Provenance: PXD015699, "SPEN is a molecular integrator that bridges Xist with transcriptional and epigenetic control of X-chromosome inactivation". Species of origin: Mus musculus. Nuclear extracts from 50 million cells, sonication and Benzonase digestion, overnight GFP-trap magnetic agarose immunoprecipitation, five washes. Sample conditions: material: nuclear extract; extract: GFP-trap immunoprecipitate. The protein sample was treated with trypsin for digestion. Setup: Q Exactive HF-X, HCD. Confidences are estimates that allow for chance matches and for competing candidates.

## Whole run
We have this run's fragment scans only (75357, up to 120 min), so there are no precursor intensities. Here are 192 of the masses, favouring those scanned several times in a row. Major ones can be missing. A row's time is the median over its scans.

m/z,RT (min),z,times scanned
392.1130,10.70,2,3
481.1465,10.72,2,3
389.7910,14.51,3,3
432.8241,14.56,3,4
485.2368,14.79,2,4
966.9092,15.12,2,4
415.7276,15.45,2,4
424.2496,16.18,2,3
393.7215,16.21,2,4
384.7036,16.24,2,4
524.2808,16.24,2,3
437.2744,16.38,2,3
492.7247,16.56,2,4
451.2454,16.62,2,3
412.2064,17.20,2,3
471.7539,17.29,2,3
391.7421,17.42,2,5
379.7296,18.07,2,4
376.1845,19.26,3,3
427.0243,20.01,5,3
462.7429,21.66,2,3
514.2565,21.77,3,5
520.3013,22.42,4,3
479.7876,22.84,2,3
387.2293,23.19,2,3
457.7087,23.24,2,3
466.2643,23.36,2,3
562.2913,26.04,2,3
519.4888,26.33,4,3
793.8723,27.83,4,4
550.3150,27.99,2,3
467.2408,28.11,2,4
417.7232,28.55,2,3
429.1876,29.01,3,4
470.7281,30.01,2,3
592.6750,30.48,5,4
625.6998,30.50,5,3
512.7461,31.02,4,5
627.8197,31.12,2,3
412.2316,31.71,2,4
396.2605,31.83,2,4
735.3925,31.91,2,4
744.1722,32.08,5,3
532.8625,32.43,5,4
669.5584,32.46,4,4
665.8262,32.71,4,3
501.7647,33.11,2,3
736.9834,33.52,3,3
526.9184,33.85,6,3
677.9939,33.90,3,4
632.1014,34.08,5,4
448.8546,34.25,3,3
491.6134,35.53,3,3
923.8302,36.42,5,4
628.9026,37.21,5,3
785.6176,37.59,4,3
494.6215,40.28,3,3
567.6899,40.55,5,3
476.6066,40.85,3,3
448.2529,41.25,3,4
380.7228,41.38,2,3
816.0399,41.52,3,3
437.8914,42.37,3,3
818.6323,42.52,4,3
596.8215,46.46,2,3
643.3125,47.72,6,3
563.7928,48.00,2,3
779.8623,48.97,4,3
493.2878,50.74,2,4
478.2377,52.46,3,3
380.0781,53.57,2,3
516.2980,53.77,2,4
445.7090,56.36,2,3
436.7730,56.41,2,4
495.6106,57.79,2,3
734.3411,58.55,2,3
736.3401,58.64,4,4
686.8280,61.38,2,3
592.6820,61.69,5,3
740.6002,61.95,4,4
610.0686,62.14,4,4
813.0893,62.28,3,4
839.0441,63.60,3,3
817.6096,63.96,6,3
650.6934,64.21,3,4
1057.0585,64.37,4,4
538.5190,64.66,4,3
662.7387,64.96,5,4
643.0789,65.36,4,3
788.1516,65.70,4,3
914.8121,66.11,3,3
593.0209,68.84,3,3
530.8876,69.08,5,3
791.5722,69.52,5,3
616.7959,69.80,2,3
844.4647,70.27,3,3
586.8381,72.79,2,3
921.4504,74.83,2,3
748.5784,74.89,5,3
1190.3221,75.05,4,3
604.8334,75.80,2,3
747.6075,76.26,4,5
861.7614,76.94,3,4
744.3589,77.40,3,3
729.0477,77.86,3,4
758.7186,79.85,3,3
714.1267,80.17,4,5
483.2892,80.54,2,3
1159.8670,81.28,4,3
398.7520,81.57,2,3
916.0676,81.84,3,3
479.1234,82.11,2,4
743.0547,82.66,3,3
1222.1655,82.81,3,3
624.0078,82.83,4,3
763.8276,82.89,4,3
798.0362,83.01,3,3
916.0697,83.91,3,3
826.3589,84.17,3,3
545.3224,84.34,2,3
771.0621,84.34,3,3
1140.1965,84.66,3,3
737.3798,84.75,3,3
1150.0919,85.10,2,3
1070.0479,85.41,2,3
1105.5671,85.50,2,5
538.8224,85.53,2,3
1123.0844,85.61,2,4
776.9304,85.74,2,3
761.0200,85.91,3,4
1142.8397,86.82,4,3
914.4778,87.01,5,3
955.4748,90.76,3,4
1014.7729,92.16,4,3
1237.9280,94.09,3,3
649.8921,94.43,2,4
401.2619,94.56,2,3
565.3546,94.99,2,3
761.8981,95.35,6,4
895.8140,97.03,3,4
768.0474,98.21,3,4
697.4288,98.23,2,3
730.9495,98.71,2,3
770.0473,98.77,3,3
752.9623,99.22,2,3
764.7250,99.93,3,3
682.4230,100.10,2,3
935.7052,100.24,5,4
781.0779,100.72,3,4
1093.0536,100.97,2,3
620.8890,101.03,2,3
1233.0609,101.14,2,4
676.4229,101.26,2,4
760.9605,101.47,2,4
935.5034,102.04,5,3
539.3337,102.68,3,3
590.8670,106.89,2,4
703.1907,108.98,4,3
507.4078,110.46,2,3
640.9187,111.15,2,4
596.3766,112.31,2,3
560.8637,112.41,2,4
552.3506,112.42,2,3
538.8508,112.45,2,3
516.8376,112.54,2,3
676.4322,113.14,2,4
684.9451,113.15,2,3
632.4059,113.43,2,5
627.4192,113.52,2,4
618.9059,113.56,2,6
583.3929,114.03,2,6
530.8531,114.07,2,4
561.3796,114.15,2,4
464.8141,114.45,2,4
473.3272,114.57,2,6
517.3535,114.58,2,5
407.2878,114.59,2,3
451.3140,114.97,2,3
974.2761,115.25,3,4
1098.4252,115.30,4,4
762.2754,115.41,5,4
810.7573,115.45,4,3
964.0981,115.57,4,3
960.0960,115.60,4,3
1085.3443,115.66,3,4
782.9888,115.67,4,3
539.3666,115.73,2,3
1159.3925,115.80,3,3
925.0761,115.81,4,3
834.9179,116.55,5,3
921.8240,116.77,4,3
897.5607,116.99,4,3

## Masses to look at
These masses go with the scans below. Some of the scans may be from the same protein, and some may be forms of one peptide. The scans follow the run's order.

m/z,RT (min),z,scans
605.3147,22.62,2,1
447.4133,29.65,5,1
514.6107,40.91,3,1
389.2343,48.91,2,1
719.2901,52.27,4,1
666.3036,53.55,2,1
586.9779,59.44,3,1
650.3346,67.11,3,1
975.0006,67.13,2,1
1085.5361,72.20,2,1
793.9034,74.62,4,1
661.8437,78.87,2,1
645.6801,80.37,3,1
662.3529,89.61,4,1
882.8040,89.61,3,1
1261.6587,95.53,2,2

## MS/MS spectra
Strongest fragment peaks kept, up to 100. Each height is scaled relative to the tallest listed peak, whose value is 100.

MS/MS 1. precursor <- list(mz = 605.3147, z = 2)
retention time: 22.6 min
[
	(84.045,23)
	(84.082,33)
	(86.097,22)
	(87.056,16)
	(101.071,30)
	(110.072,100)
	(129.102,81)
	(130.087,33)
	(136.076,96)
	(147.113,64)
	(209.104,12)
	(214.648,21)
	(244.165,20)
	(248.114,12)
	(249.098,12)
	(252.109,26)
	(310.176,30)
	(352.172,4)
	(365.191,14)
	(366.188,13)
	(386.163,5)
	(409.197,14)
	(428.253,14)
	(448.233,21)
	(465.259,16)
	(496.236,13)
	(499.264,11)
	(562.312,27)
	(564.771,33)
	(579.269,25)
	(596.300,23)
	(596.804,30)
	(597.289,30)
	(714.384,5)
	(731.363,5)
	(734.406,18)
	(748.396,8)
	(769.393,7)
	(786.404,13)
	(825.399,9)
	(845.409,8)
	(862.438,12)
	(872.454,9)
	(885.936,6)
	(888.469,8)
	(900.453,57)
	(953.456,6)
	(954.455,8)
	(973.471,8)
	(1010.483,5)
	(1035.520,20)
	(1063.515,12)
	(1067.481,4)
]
Fragment matches: y1 +K = 147.113, y2 +Y = 310.176, y8 = 954.455, b4 = 499.264, b7 +ISS = 786.404, b8 +N = 900.453, b9 +Y = 1063.515, y1-H2O = 129.102, y1-NH3 = 130.087, a8 = 872.454, a9 = 1035.520, parent-NH3++ = 596.804, imm(E-H2O) = 84.045, imm(K-NH3) = 84.082, imm(L/I) = 86.097, imm(N) = 87.056, imm(Y) = 136.076
Putative peptide: VRNEISSNYK
Match confidence: confident, 98%
Alternative assignments: none
Protein: E3 ubiquitin-protein ligase SHPRH (Shprh, Q7TPQ3)
Probably co-isolated: HNLMTVEQNNGSSQKK/3 at m/z 605.63, with b2 = 252.109, b3 = 365.191, b4 = 496.236, y7 = 748.396, y8 = 862.438, b8 = 953.456

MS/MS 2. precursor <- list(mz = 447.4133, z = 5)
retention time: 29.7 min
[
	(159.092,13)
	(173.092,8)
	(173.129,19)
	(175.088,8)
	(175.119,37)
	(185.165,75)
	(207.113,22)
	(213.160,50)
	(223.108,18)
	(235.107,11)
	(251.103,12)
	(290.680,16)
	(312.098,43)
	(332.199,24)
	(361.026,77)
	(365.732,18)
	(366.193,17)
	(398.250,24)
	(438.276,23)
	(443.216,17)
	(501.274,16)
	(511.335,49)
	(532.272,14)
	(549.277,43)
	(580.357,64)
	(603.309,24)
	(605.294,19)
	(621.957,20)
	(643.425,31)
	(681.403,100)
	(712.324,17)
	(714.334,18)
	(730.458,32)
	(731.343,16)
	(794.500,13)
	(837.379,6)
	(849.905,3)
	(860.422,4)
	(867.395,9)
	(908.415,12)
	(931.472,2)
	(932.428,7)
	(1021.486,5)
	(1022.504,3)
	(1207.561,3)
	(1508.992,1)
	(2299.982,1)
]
Fragment matches: y1 +R = 175.119, y3 +HM = 443.216, y6 +EQH = 837.379, y7 +A = 908.415, y8 +L = 1021.486, y9 +W = 1207.561, b2 +YA = 235.107, y13-NH3++ = 849.905, a2 = 207.113, imm(W) = 159.092
Putative peptide: YAADPQDKHWLAEQHHMR
Match confidence: fairly confident, 90%
Alternative assignments: none
Protein: Deoxynucleotidyltransferase terminal-interacting protein 1 (Dnttip1, Q99LB0)

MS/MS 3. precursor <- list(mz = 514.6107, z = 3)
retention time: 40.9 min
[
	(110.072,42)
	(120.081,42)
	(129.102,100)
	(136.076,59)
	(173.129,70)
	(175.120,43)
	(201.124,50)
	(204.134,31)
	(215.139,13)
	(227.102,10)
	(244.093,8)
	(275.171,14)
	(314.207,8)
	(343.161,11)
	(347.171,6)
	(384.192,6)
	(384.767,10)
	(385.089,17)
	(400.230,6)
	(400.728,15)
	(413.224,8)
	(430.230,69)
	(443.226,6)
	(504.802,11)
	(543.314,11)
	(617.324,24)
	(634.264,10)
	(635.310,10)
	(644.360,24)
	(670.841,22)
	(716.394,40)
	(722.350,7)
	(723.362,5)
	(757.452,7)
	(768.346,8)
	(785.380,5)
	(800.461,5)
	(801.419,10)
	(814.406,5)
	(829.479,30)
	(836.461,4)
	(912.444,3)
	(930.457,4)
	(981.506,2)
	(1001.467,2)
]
Fragment matches: y2 +GK = 204.134, y4 +PE = 430.230, y5 +L = 543.314, y6 +T = 644.360, y7 +L = 757.452, b2 +QD = 244.093, b3 +V = 343.161, b7 = 785.380, y1-H2O = 129.102, b7-NH3 = 768.346, b7-H2O++ = 384.192, b9-H2O = 981.506, int(KQDA) = 443.226
Putative peptide: QDVKQDALTLPEGK
Match confidence: confident, 99%
Alternative assignments: none
Protein: E3 ubiquitin-protein ligase SHPRH (Shprh, Q7TPQ3)
Probably co-isolated: SLIVDQVQK/2 at m/z 515.30, with b2 = 201.124, y2 = 275.171, b3 = 314.207, y5 = 617.324, y6 = 716.394, y7 = 829.479

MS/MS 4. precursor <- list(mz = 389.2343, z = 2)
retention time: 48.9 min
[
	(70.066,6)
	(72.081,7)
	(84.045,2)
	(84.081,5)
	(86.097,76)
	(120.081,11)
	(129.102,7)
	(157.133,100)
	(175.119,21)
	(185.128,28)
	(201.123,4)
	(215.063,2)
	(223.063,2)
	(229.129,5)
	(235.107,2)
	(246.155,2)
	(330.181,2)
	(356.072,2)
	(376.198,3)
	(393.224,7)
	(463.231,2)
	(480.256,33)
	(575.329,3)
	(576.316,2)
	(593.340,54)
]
Fragment matches: y1 +R = 175.119, y2 +A = 246.155, y3 +F = 393.224, y4 +S = 480.256, y5 +L = 593.340, b2 +AI = 185.128, y2-NH3 = 229.129, y3-NH3 = 376.198, y4-NH3 = 463.231, y5-H2O = 575.329, y5-NH3 = 576.316, a2 = 157.133, int(LS) = 201.123, int(SF) = 235.107, imm(L/I) = 86.097, imm(F) = 120.081
Putative peptide: AILSFAR
Match confidence: confident, 98%
Alternative assignments: none
Protein: E3 ubiquitin-protein ligase SHPRH (Shprh, Q7TPQ3)

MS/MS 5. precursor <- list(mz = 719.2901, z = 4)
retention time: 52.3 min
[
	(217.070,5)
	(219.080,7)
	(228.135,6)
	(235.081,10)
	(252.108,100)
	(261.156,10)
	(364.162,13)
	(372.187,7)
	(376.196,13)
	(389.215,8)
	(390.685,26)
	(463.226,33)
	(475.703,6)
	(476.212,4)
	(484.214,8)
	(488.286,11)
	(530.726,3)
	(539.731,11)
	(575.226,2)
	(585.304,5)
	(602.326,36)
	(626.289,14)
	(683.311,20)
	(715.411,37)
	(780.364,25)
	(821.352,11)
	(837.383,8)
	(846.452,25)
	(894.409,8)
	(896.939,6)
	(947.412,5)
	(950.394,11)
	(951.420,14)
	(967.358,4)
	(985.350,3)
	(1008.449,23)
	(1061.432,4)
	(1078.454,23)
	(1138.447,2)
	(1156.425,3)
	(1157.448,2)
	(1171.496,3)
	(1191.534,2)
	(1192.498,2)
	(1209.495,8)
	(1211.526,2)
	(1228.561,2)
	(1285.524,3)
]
Fragment matches: y4 = 376.196, y5 +S = 463.226, y6 +Y = 626.289, y7 +G = 683.311, y8 +P = 780.364, y8++ = 390.685, y9 +G = 837.383, y10 +G = 894.409, y11 +G = 951.420, y11++ = 476.212, y12 +G = 1008.449, y13 +Y = 1171.496, b12 = 985.350, b14 +NG = 1156.425, b8-H2O = 575.226, b12-H2O = 967.358
Putative peptide: GGGGYGGSGDGYNGFGNDGGYGGGGPGYSGGSR
Match confidence: fairly confident, 90%
Alternative assignments: none
Protein: HnRNP A1 (P70370)

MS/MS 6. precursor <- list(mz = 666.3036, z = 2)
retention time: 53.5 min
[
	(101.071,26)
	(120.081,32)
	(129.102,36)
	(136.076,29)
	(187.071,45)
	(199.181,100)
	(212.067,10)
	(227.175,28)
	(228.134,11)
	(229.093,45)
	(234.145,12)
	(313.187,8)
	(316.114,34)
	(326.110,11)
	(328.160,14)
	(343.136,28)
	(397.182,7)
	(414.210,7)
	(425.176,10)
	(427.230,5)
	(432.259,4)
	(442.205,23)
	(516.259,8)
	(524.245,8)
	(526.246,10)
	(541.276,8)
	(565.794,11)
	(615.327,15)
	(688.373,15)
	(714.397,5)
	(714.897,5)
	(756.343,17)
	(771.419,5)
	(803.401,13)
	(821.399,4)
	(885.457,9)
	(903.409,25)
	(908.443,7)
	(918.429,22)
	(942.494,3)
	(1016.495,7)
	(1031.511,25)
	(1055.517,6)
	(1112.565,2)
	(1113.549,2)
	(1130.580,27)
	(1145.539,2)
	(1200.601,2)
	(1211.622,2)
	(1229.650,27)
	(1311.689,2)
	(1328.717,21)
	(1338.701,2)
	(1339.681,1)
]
Fragment matches: y2 +SK = 234.145, y4 +YE = 526.246, y6 +TE = 756.343, y7 +F = 903.409, y8 +L = 1016.495, y9 +E = 1145.539, b2 +AD = 187.071, b3 +E = 316.114, y1-H2O = 129.102, imm(F) = 120.081, imm(Y) = 136.076
Putative peptide: ADELFTEYESK
Match confidence: confident, 99%
Alternative assignments: none
Protein: E3 ubiquitin-protein ligase SHPRH (Shprh, Q7TPQ3)

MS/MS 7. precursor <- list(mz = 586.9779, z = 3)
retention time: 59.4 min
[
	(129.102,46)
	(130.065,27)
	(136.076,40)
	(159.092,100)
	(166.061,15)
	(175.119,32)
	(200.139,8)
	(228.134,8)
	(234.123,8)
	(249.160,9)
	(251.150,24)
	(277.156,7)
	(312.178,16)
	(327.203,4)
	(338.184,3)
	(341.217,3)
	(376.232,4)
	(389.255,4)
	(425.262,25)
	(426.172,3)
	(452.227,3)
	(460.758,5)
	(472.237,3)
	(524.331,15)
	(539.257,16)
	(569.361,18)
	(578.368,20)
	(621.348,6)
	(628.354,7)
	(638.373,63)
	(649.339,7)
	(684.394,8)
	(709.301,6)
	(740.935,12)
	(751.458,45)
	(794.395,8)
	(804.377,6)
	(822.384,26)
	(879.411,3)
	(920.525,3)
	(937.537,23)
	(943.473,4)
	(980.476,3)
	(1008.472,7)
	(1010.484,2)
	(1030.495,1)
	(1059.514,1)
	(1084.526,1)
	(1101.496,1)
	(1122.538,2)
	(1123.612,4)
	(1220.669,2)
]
Fragment matches: y1 +R = 175.119, y2 +H = 312.178, y3 +I = 425.262, y4 +V = 524.331, y5 +N = 638.373, y6 +L = 751.458, y6++ = 376.232, y7 +W = 937.537, y8 +W = 1123.612, y9 +P = 1220.669, b2 +IH = 251.150, b3 +S = 338.184, b4 +N = 452.227, b5 +S = 539.257, b7 +PW = 822.384, b8 +W = 1008.472, y5-NH3 = 621.348, y7-NH3++ = 460.758, b7-H2O = 804.377, a7 = 794.395, a8 = 980.476, int(LN-CO) = 200.139, int(LN) = 228.134, int(LNV) = 327.203, int(HSNS) = 426.172, imm(W) = 159.092
Putative peptide: IHSNSPWWLNVIHR
Match confidence: confident, 99%
Alternative assignments: none
Protein: E3 ubiquitin-protein ligase SHPRH (Shprh, Q7TPQ3)

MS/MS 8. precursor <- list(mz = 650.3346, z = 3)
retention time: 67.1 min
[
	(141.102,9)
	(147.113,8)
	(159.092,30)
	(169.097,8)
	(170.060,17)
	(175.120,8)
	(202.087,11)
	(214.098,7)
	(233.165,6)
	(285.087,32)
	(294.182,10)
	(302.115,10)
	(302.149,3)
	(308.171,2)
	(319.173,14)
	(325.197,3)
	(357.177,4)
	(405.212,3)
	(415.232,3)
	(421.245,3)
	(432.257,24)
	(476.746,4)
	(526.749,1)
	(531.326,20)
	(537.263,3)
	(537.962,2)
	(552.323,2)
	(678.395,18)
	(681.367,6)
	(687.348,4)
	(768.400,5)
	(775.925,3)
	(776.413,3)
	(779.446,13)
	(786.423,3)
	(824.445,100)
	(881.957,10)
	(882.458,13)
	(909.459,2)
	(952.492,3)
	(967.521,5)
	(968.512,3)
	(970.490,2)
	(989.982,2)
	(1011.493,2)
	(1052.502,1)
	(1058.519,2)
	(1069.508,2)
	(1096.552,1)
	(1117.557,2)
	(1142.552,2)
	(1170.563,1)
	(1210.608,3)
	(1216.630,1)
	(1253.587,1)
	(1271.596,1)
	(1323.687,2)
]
Fragment matches: y1 +R = 175.120, y3 +GS = 319.173, y4 +L = 432.257, y5 +V = 531.326, y6 +F = 678.395, y7 +T = 779.446, y9 +ST = 967.521, y10 +E = 1096.552, y11 +N = 1210.608, y12 +L = 1323.687, y14++ +AR = 775.925, y15++ +P = 824.445, y16++ +D = 881.957, b2 +WD = 302.115, b9 = 1069.508, b10 +T = 1170.563, b11 +T = 1271.596, y3-NH3 = 302.149, y4-NH3 = 415.232, b9-NH3++ = 526.749, b11-H2O = 1253.587, int(PA-CO) = 141.102, int(PA) = 169.097, int(PAR) = 325.197, int(LNE) = 357.177, int(PARLN) = 552.323, int(PARLNE) = 681.367, imm(W) = 159.092, y16++ 13C = 882.458
Putative peptide: WDPARLNESTTFVLGSR
Match confidence: confident, 99%
Alternative assignments: none
Protein: Deoxynucleotidyltransferase terminal-interacting protein 1 (Dnttip1, Q99LB0)

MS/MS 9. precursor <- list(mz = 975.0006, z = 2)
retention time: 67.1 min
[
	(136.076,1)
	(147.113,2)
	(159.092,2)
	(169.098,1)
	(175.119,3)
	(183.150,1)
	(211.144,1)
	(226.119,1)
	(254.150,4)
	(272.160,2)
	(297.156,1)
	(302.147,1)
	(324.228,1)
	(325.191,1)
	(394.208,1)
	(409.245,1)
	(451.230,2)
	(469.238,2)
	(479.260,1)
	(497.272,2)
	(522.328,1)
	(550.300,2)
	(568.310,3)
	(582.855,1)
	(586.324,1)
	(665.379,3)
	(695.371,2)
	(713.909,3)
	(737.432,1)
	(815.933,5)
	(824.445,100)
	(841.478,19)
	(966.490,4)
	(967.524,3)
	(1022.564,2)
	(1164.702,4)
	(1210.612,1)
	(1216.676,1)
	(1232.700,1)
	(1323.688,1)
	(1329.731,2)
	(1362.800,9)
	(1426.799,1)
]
The same neutral mass as scan 8, in a different charge state and at about the same time. Shared peaks include that scan's y1, y9, y11, y12 and y15++.
Fragment matches: y1 +R = 175.119, y9 = 967.524, y11 +NE = 1210.612, y12 +L = 1323.688, y15++ +PAR = 824.445, y3-NH3 = 302.147, y15-NH3++ = 815.933, parent-NH3++ = 966.490, int(PA) = 169.098, imm(W) = 159.092
Putative peptide: WDPARLNESTTFVLGSR
Match confidence: fairly confident, 90%
Alternative assignments: none
Protein: Deoxynucleotidyltransferase terminal-interacting protein 1 (Dnttip1, Q99LB0)

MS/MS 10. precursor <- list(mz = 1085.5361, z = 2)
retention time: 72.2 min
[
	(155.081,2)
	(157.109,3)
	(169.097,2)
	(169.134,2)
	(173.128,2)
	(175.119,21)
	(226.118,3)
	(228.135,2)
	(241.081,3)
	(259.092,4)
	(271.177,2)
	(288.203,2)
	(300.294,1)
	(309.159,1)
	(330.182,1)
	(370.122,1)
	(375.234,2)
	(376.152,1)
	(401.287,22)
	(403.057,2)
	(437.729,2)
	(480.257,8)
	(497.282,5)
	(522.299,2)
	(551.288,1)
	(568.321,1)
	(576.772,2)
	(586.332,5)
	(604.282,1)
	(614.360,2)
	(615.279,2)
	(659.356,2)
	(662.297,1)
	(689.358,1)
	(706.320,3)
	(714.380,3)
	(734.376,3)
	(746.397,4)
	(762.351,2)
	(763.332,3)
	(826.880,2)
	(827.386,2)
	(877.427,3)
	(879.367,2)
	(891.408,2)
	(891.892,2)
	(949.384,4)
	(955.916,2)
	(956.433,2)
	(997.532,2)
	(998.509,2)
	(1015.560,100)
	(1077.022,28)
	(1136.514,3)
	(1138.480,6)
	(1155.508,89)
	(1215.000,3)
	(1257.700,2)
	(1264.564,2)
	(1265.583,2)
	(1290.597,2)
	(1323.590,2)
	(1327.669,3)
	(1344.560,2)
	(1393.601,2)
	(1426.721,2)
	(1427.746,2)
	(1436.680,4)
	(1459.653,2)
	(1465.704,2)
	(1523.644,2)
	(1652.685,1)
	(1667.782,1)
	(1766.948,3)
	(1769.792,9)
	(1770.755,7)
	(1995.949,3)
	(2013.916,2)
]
Fragment matches: y1 +R = 175.119, y2 +L = 288.203, y3 +L = 401.287, y9 = 1015.560, b5 = 604.282, b10 = 1155.508, b12 +PA = 1323.590, b12++ = 662.297, b13 +I = 1436.680, b16 +SMD = 1769.792, b18 +LL = 1995.949, y1-H2O = 157.109, y2-NH3 = 271.177, b10-NH3 = 1138.480, parent-NH3++ = 1077.022, int(PA) = 169.097, int(PAISMD) = 615.279
Putative peptide: RSQMTTSFTDPAISMDLLR
Match confidence: fairly confident, 90%
Alternative assignments: none
Protein: Deoxynucleotidyltransferase terminal-interacting protein 1 (Dnttip1, Q99LB0)

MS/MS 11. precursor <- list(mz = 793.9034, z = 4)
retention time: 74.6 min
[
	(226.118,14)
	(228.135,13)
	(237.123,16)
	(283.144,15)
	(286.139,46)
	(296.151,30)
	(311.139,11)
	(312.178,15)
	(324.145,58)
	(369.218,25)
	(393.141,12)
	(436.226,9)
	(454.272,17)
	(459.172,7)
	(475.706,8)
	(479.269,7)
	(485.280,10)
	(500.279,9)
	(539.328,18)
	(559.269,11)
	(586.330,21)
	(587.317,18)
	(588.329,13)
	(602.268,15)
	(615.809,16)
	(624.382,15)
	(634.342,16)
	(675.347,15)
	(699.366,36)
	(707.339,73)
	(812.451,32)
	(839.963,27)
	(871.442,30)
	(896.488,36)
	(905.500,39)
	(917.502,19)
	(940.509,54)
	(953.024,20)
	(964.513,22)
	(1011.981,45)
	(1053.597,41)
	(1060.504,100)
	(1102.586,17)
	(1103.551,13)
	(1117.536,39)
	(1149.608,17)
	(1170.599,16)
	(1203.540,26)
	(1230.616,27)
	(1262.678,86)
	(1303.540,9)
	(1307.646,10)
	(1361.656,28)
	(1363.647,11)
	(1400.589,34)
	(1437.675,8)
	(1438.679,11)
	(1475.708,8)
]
Fragment matches: y4 = 500.279, y5 +S = 587.317, y7 +HF = 871.442, y7++ = 436.226, y9 +WL = 1170.599, y10 +H = 1307.646, y11 +M = 1438.679, y16++ = 1011.981, y17++ +P = 1060.504, y17+++ = 707.339, b6 = 699.366, b7 +I = 812.451, b8 +Q = 940.509, b9 +I = 1053.597, b2-H2O = 226.118
Putative peptide: KDVIDQIQIPPQTEEMHWLHFSPVER
Match confidence: fairly confident, 90%
Alternative assignments: none
Protein: E3 ubiquitin-protein ligase SHPRH (Shprh, Q7TPQ3)

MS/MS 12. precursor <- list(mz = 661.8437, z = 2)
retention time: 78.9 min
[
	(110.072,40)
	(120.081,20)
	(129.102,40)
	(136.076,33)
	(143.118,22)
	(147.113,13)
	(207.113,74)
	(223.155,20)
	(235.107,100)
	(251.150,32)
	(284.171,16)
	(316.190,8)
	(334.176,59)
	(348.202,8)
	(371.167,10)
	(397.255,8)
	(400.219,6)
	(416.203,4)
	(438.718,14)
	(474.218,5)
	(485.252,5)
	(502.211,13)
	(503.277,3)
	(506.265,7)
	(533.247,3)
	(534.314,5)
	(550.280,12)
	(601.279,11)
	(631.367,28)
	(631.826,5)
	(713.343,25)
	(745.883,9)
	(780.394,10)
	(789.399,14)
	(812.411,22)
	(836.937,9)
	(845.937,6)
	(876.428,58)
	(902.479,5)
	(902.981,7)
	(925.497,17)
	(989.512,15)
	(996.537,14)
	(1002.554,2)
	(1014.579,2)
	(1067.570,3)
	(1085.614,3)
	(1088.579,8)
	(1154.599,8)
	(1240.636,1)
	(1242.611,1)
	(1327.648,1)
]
Fragment matches: y1 +K = 147.113, y4 +MVE = 506.265, y7 +PSW = 876.428, y7++ = 438.718, y8 +L = 989.512, y9 +V = 1088.579, b2 +SF = 235.107, b3 +V = 334.176, y1-H2O = 129.102, a2 = 207.113, int(PSWM) = 502.211, int(PSWMV) = 601.279, imm(F) = 120.081
Putative peptide: SFVLPSWMVEK
Match confidence: confident, 99%
Alternative assignments: none
Protein: Deoxynucleotidyltransferase terminal-interacting protein 1 (Dnttip1, Q99LB0)

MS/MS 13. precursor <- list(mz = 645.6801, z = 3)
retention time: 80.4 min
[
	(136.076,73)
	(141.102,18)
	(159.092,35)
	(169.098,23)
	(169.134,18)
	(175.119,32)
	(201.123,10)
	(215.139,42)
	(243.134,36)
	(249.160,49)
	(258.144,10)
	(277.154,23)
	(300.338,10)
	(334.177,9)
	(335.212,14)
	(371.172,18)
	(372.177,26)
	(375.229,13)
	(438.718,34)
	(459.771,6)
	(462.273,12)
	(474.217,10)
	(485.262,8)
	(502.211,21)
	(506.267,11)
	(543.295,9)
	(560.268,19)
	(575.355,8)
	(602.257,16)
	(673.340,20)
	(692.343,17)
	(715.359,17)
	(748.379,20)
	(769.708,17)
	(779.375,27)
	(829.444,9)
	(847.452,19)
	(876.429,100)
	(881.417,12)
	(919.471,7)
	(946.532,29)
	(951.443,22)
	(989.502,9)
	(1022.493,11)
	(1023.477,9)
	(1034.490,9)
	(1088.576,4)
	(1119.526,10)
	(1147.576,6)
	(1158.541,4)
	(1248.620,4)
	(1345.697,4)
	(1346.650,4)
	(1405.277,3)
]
Compared with scan 12, this peptide measures about 612.35 Da heavier. Recurring here: scan 12's y4, y7, y7++, y8 and y9. Moved by the same mass: scan 12's b2 to 847.452 (b7 here), b3 to 946.532 (b8 here).
Fragment matches: y3 +VEK = 375.229, y4 +M = 506.267, y5 +W = 692.343, y6 +S = 779.375, y7 +P = 876.429, y7++ = 438.718, y8 +L = 989.502, y9 +V = 1088.576, b2 +LE = 243.134, b3 +E = 372.177, b4 +L = 485.262, b7 +KSF = 847.452, b8 +V = 946.532, y2-H2O = 258.144, b7-H2O = 829.444, a2 = 215.139, int(SFV) = 334.177, int(PSW) = 371.172, int(KSFV) = 462.273, int(PSWM) = 502.211, imm(W) = 159.092
Putative peptide: LEELKSFVLPSWMVEK
Match confidence: confident, 99%
Alternative assignments: none
Protein: Deoxynucleotidyltransferase terminal-interacting protein 1 (Dnttip1, Q99LB0)

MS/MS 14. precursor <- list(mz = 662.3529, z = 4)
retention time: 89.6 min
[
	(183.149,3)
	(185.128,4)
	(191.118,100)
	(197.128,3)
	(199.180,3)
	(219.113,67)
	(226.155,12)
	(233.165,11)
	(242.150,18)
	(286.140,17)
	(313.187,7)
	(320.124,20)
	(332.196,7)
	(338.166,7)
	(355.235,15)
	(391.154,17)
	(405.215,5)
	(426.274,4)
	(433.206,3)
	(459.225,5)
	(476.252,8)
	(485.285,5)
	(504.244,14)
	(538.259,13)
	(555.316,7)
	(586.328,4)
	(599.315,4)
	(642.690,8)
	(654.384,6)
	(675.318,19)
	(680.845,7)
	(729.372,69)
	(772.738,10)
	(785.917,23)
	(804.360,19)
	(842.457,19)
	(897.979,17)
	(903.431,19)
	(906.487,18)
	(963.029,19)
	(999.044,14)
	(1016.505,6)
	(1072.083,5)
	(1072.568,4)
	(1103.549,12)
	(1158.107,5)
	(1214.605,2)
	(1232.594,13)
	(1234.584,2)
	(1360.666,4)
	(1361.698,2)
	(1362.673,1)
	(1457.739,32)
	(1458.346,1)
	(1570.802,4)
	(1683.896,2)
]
Fragment matches: y4 = 538.259, y5 +H = 675.318, y5++ = 338.166, y6 +E = 804.360, y7 +V = 903.431, y8 +L = 1016.505, y9 +S = 1103.549, y10 +E = 1232.594, y11 +K = 1360.666, y11++ = 680.845, y12 +P = 1457.739, y12++ = 729.372, y13 +L = 1570.802, y13++ = 785.917, y14 +L = 1683.896, y14++ = 842.457, y15++ +Q = 906.487, y16++ +L = 963.029, y18++ +FA = 1072.083, y20++ +GD = 1158.107, b2 +AF = 219.113, b3 +L = 332.196, b5 +GD = 504.244, y15-NH3++ = 897.979, a2 = 191.118, a5 = 476.252, int(AL) = 185.128, int(PK) = 226.155, int(LQ) = 242.150, int(LGD) = 286.140, int(ALQ) = 313.187, int(GDF) = 320.124, int(LQL) = 355.235, int(FLGD) = 433.206, int(PKESL) = 555.316, int(PKESLV) = 654.384
Putative peptide: AFLGDFALQLLPKESLVEHFSER
Match confidence: confident, 99%
Alternative assignments: none
Protein: E3 ubiquitin-protein ligase SHPRH (Shprh, Q7TPQ3)

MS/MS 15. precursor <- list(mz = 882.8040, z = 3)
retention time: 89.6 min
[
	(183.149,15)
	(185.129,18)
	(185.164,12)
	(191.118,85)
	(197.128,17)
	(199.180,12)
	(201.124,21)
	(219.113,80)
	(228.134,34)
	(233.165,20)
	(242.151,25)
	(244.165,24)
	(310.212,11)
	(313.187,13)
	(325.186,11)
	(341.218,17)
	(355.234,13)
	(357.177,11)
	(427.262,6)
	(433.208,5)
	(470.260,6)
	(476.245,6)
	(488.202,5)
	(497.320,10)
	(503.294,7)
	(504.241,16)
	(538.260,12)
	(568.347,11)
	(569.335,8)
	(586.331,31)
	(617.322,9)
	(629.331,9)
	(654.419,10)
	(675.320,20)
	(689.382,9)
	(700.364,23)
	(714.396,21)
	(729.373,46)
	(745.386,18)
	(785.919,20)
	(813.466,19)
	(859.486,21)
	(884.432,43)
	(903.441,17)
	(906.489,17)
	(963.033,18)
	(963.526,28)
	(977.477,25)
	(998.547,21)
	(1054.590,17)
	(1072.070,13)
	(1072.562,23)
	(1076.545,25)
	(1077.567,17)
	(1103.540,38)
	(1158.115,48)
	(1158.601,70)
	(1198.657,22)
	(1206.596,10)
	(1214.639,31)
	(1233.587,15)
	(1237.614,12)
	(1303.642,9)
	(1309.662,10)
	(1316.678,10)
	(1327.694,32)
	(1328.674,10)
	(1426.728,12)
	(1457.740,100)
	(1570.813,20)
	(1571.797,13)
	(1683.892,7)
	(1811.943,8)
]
The same neutral mass as scan 14, at another charge and at about the same time. Recurring here: scan 14's y12++, y13, y13++, y14, y15++, y16++, y18++ and y20++.
Fragment matches: y4 = 538.260, y5 +H = 675.320, y7 +VE = 903.441, y9 +SL = 1103.540, y12 +PKE = 1457.740, y12++ = 729.373, y13 +L = 1570.813, y13++ = 785.919, y14 +L = 1683.892, y15 +Q = 1811.943, y15++ = 906.489, y16++ +L = 963.033, y17++ +A = 998.547, y18++ +F = 1072.070, y20++ +GD = 1158.115, y21++ +L = 1214.639, b2 +AF = 219.113, b5 +LGD = 504.241, a2 = 191.118, int(AL) = 185.129, int(SL) = 201.124, int(LQ) = 242.151, int(ALQ) = 313.187, int(LQL) = 355.234, int(FLGD) = 433.208, y16++ 13C = 963.526
Putative peptide: AFLGDFALQLLPKESLVEHFSER
Match confidence: confident, 99%
Alternative assignments: none
Protein: E3 ubiquitin-protein ligase SHPRH (Shprh, Q7TPQ3)

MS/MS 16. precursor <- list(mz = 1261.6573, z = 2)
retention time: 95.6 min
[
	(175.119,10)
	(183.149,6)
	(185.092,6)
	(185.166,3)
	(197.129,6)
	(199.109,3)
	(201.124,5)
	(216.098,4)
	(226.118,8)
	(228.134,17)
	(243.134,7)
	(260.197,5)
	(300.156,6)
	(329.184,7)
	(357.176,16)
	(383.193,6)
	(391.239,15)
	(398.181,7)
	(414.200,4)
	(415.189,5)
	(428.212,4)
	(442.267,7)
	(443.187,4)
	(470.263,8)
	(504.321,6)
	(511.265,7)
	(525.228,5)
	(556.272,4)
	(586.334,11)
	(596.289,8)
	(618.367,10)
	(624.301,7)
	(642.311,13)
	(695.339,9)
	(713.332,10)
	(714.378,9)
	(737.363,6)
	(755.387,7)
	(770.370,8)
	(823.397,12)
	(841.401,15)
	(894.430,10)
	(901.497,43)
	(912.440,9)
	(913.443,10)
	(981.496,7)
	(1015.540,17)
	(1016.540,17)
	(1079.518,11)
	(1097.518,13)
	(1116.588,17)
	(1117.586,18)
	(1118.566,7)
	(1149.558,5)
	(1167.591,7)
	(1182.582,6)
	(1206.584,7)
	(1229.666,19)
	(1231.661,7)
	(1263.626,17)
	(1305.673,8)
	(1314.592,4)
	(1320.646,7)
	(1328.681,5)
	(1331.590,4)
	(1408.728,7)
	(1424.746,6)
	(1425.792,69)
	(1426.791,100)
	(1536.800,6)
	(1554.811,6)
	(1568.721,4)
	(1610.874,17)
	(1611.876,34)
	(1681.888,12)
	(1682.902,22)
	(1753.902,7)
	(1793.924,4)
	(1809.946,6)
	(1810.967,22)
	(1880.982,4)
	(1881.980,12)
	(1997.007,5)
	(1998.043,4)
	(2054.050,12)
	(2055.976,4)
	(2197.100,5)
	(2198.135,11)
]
Fragment matches: y2 +IK = 260.197, y3 +M = 391.239, y4 +I = 504.321, y5 +N = 618.367, y7 +PW = 901.497, y8 +N = 1015.540, y9 +T = 1116.588, y10 +L = 1229.666, y12 +PV = 1425.792, y14 +GQ = 1610.874, y15 +A = 1681.888, y17 +GA = 1809.946, y18 +A = 1880.982, b3 +GGL = 228.134, b4 +E = 357.176, b5 +L = 470.263, b7 +GD = 642.311, b9 +AG = 770.370, b10 +A = 841.401, b11 +A = 912.440, b13 +GQ = 1097.518, b7-H2O = 624.301, b8-H2O = 695.339, b10-H2O = 823.397, b11-H2O = 894.430, b13-H2O = 1079.518, a4 = 329.184, a5 = 442.267, int(PV) = 197.129, int(TN) = 216.098, int(QP) = 226.118, int(LE) = 243.134, int(GLE) = 300.156, int(NPW) = 398.181, int(PWNI) = 511.265, int(PWNIMI) = 755.387, b11 13C = 913.443, y8 13C = 1016.540, y9 13C = 1117.586, y12 13C = 1426.791, y15 13C = 1682.902
Putative peptide: GGLELGDAGAAGQPVLTNPWNIMIK
Match confidence: confident, 99%
Alternative assignments: none
Protein: Deoxynucleotidyltransferase terminal-interacting protein 1 (Dnttip1, Q99LB0)

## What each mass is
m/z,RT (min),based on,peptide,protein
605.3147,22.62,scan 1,VRNEISSNYK,Shprh
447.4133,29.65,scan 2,YAADPQDKHWLAEQHHMR,Dnttip1
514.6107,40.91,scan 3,QDVKQDALTLPEGK,Shprh
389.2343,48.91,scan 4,AILSFAR,Shprh
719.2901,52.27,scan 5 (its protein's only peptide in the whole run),GGGGYGGSGDGYNGFGNDGGYGGGGPGYSGGSR,HnRNP A1 (P70370) (rests on one peptide)
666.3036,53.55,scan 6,ADELFTEYESK,Shprh
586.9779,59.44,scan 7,IHSNSPWWLNVIHR,Shprh
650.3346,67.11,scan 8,WDPARLNESTTFVLGSR,Dnttip1
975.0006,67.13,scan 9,WDPARLNESTTFVLGSR,Dnttip1
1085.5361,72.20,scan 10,RSQMTTSFTDPAISMDLLR,Dnttip1
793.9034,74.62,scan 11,KDVIDQIQIPPQTEEMHWLHFSPVER,Shprh
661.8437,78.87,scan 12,SFVLPSWMVEK,Dnttip1
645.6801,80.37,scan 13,LEELKSFVLPSWMVEK,Dnttip1
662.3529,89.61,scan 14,AFLGDFALQLLPKESLVEHFSER,Shprh
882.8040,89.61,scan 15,AFLGDFALQLLPKESLVEHFSER,Shprh
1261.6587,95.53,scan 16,GGLELGDAGAAGQPVLTNPWNIMIK,Dnttip1

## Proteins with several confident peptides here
- Scans 1, 3, 4, 6, 7, 11, 14 and 15: 7 peptides of E3 ubiquitin-protein ligase SHPRH (Shprh, Q7TPQ3). These scans cover residues 106-128, 388-401, 897-922, 1126-1139, 1153-1162, 1237-1247 and 1294-1300 of its 1674 residues.
- Scans 2, 8, 9, 10, 12, 13 and 16: 6 peptides of Deoxynucleotidyltransferase terminal-interacting protein 1 (Dnttip1, Q99LB0). These scans cover residues 19-43, 53-71, 201-217, 241-258 and 290-305 of its 328 residues.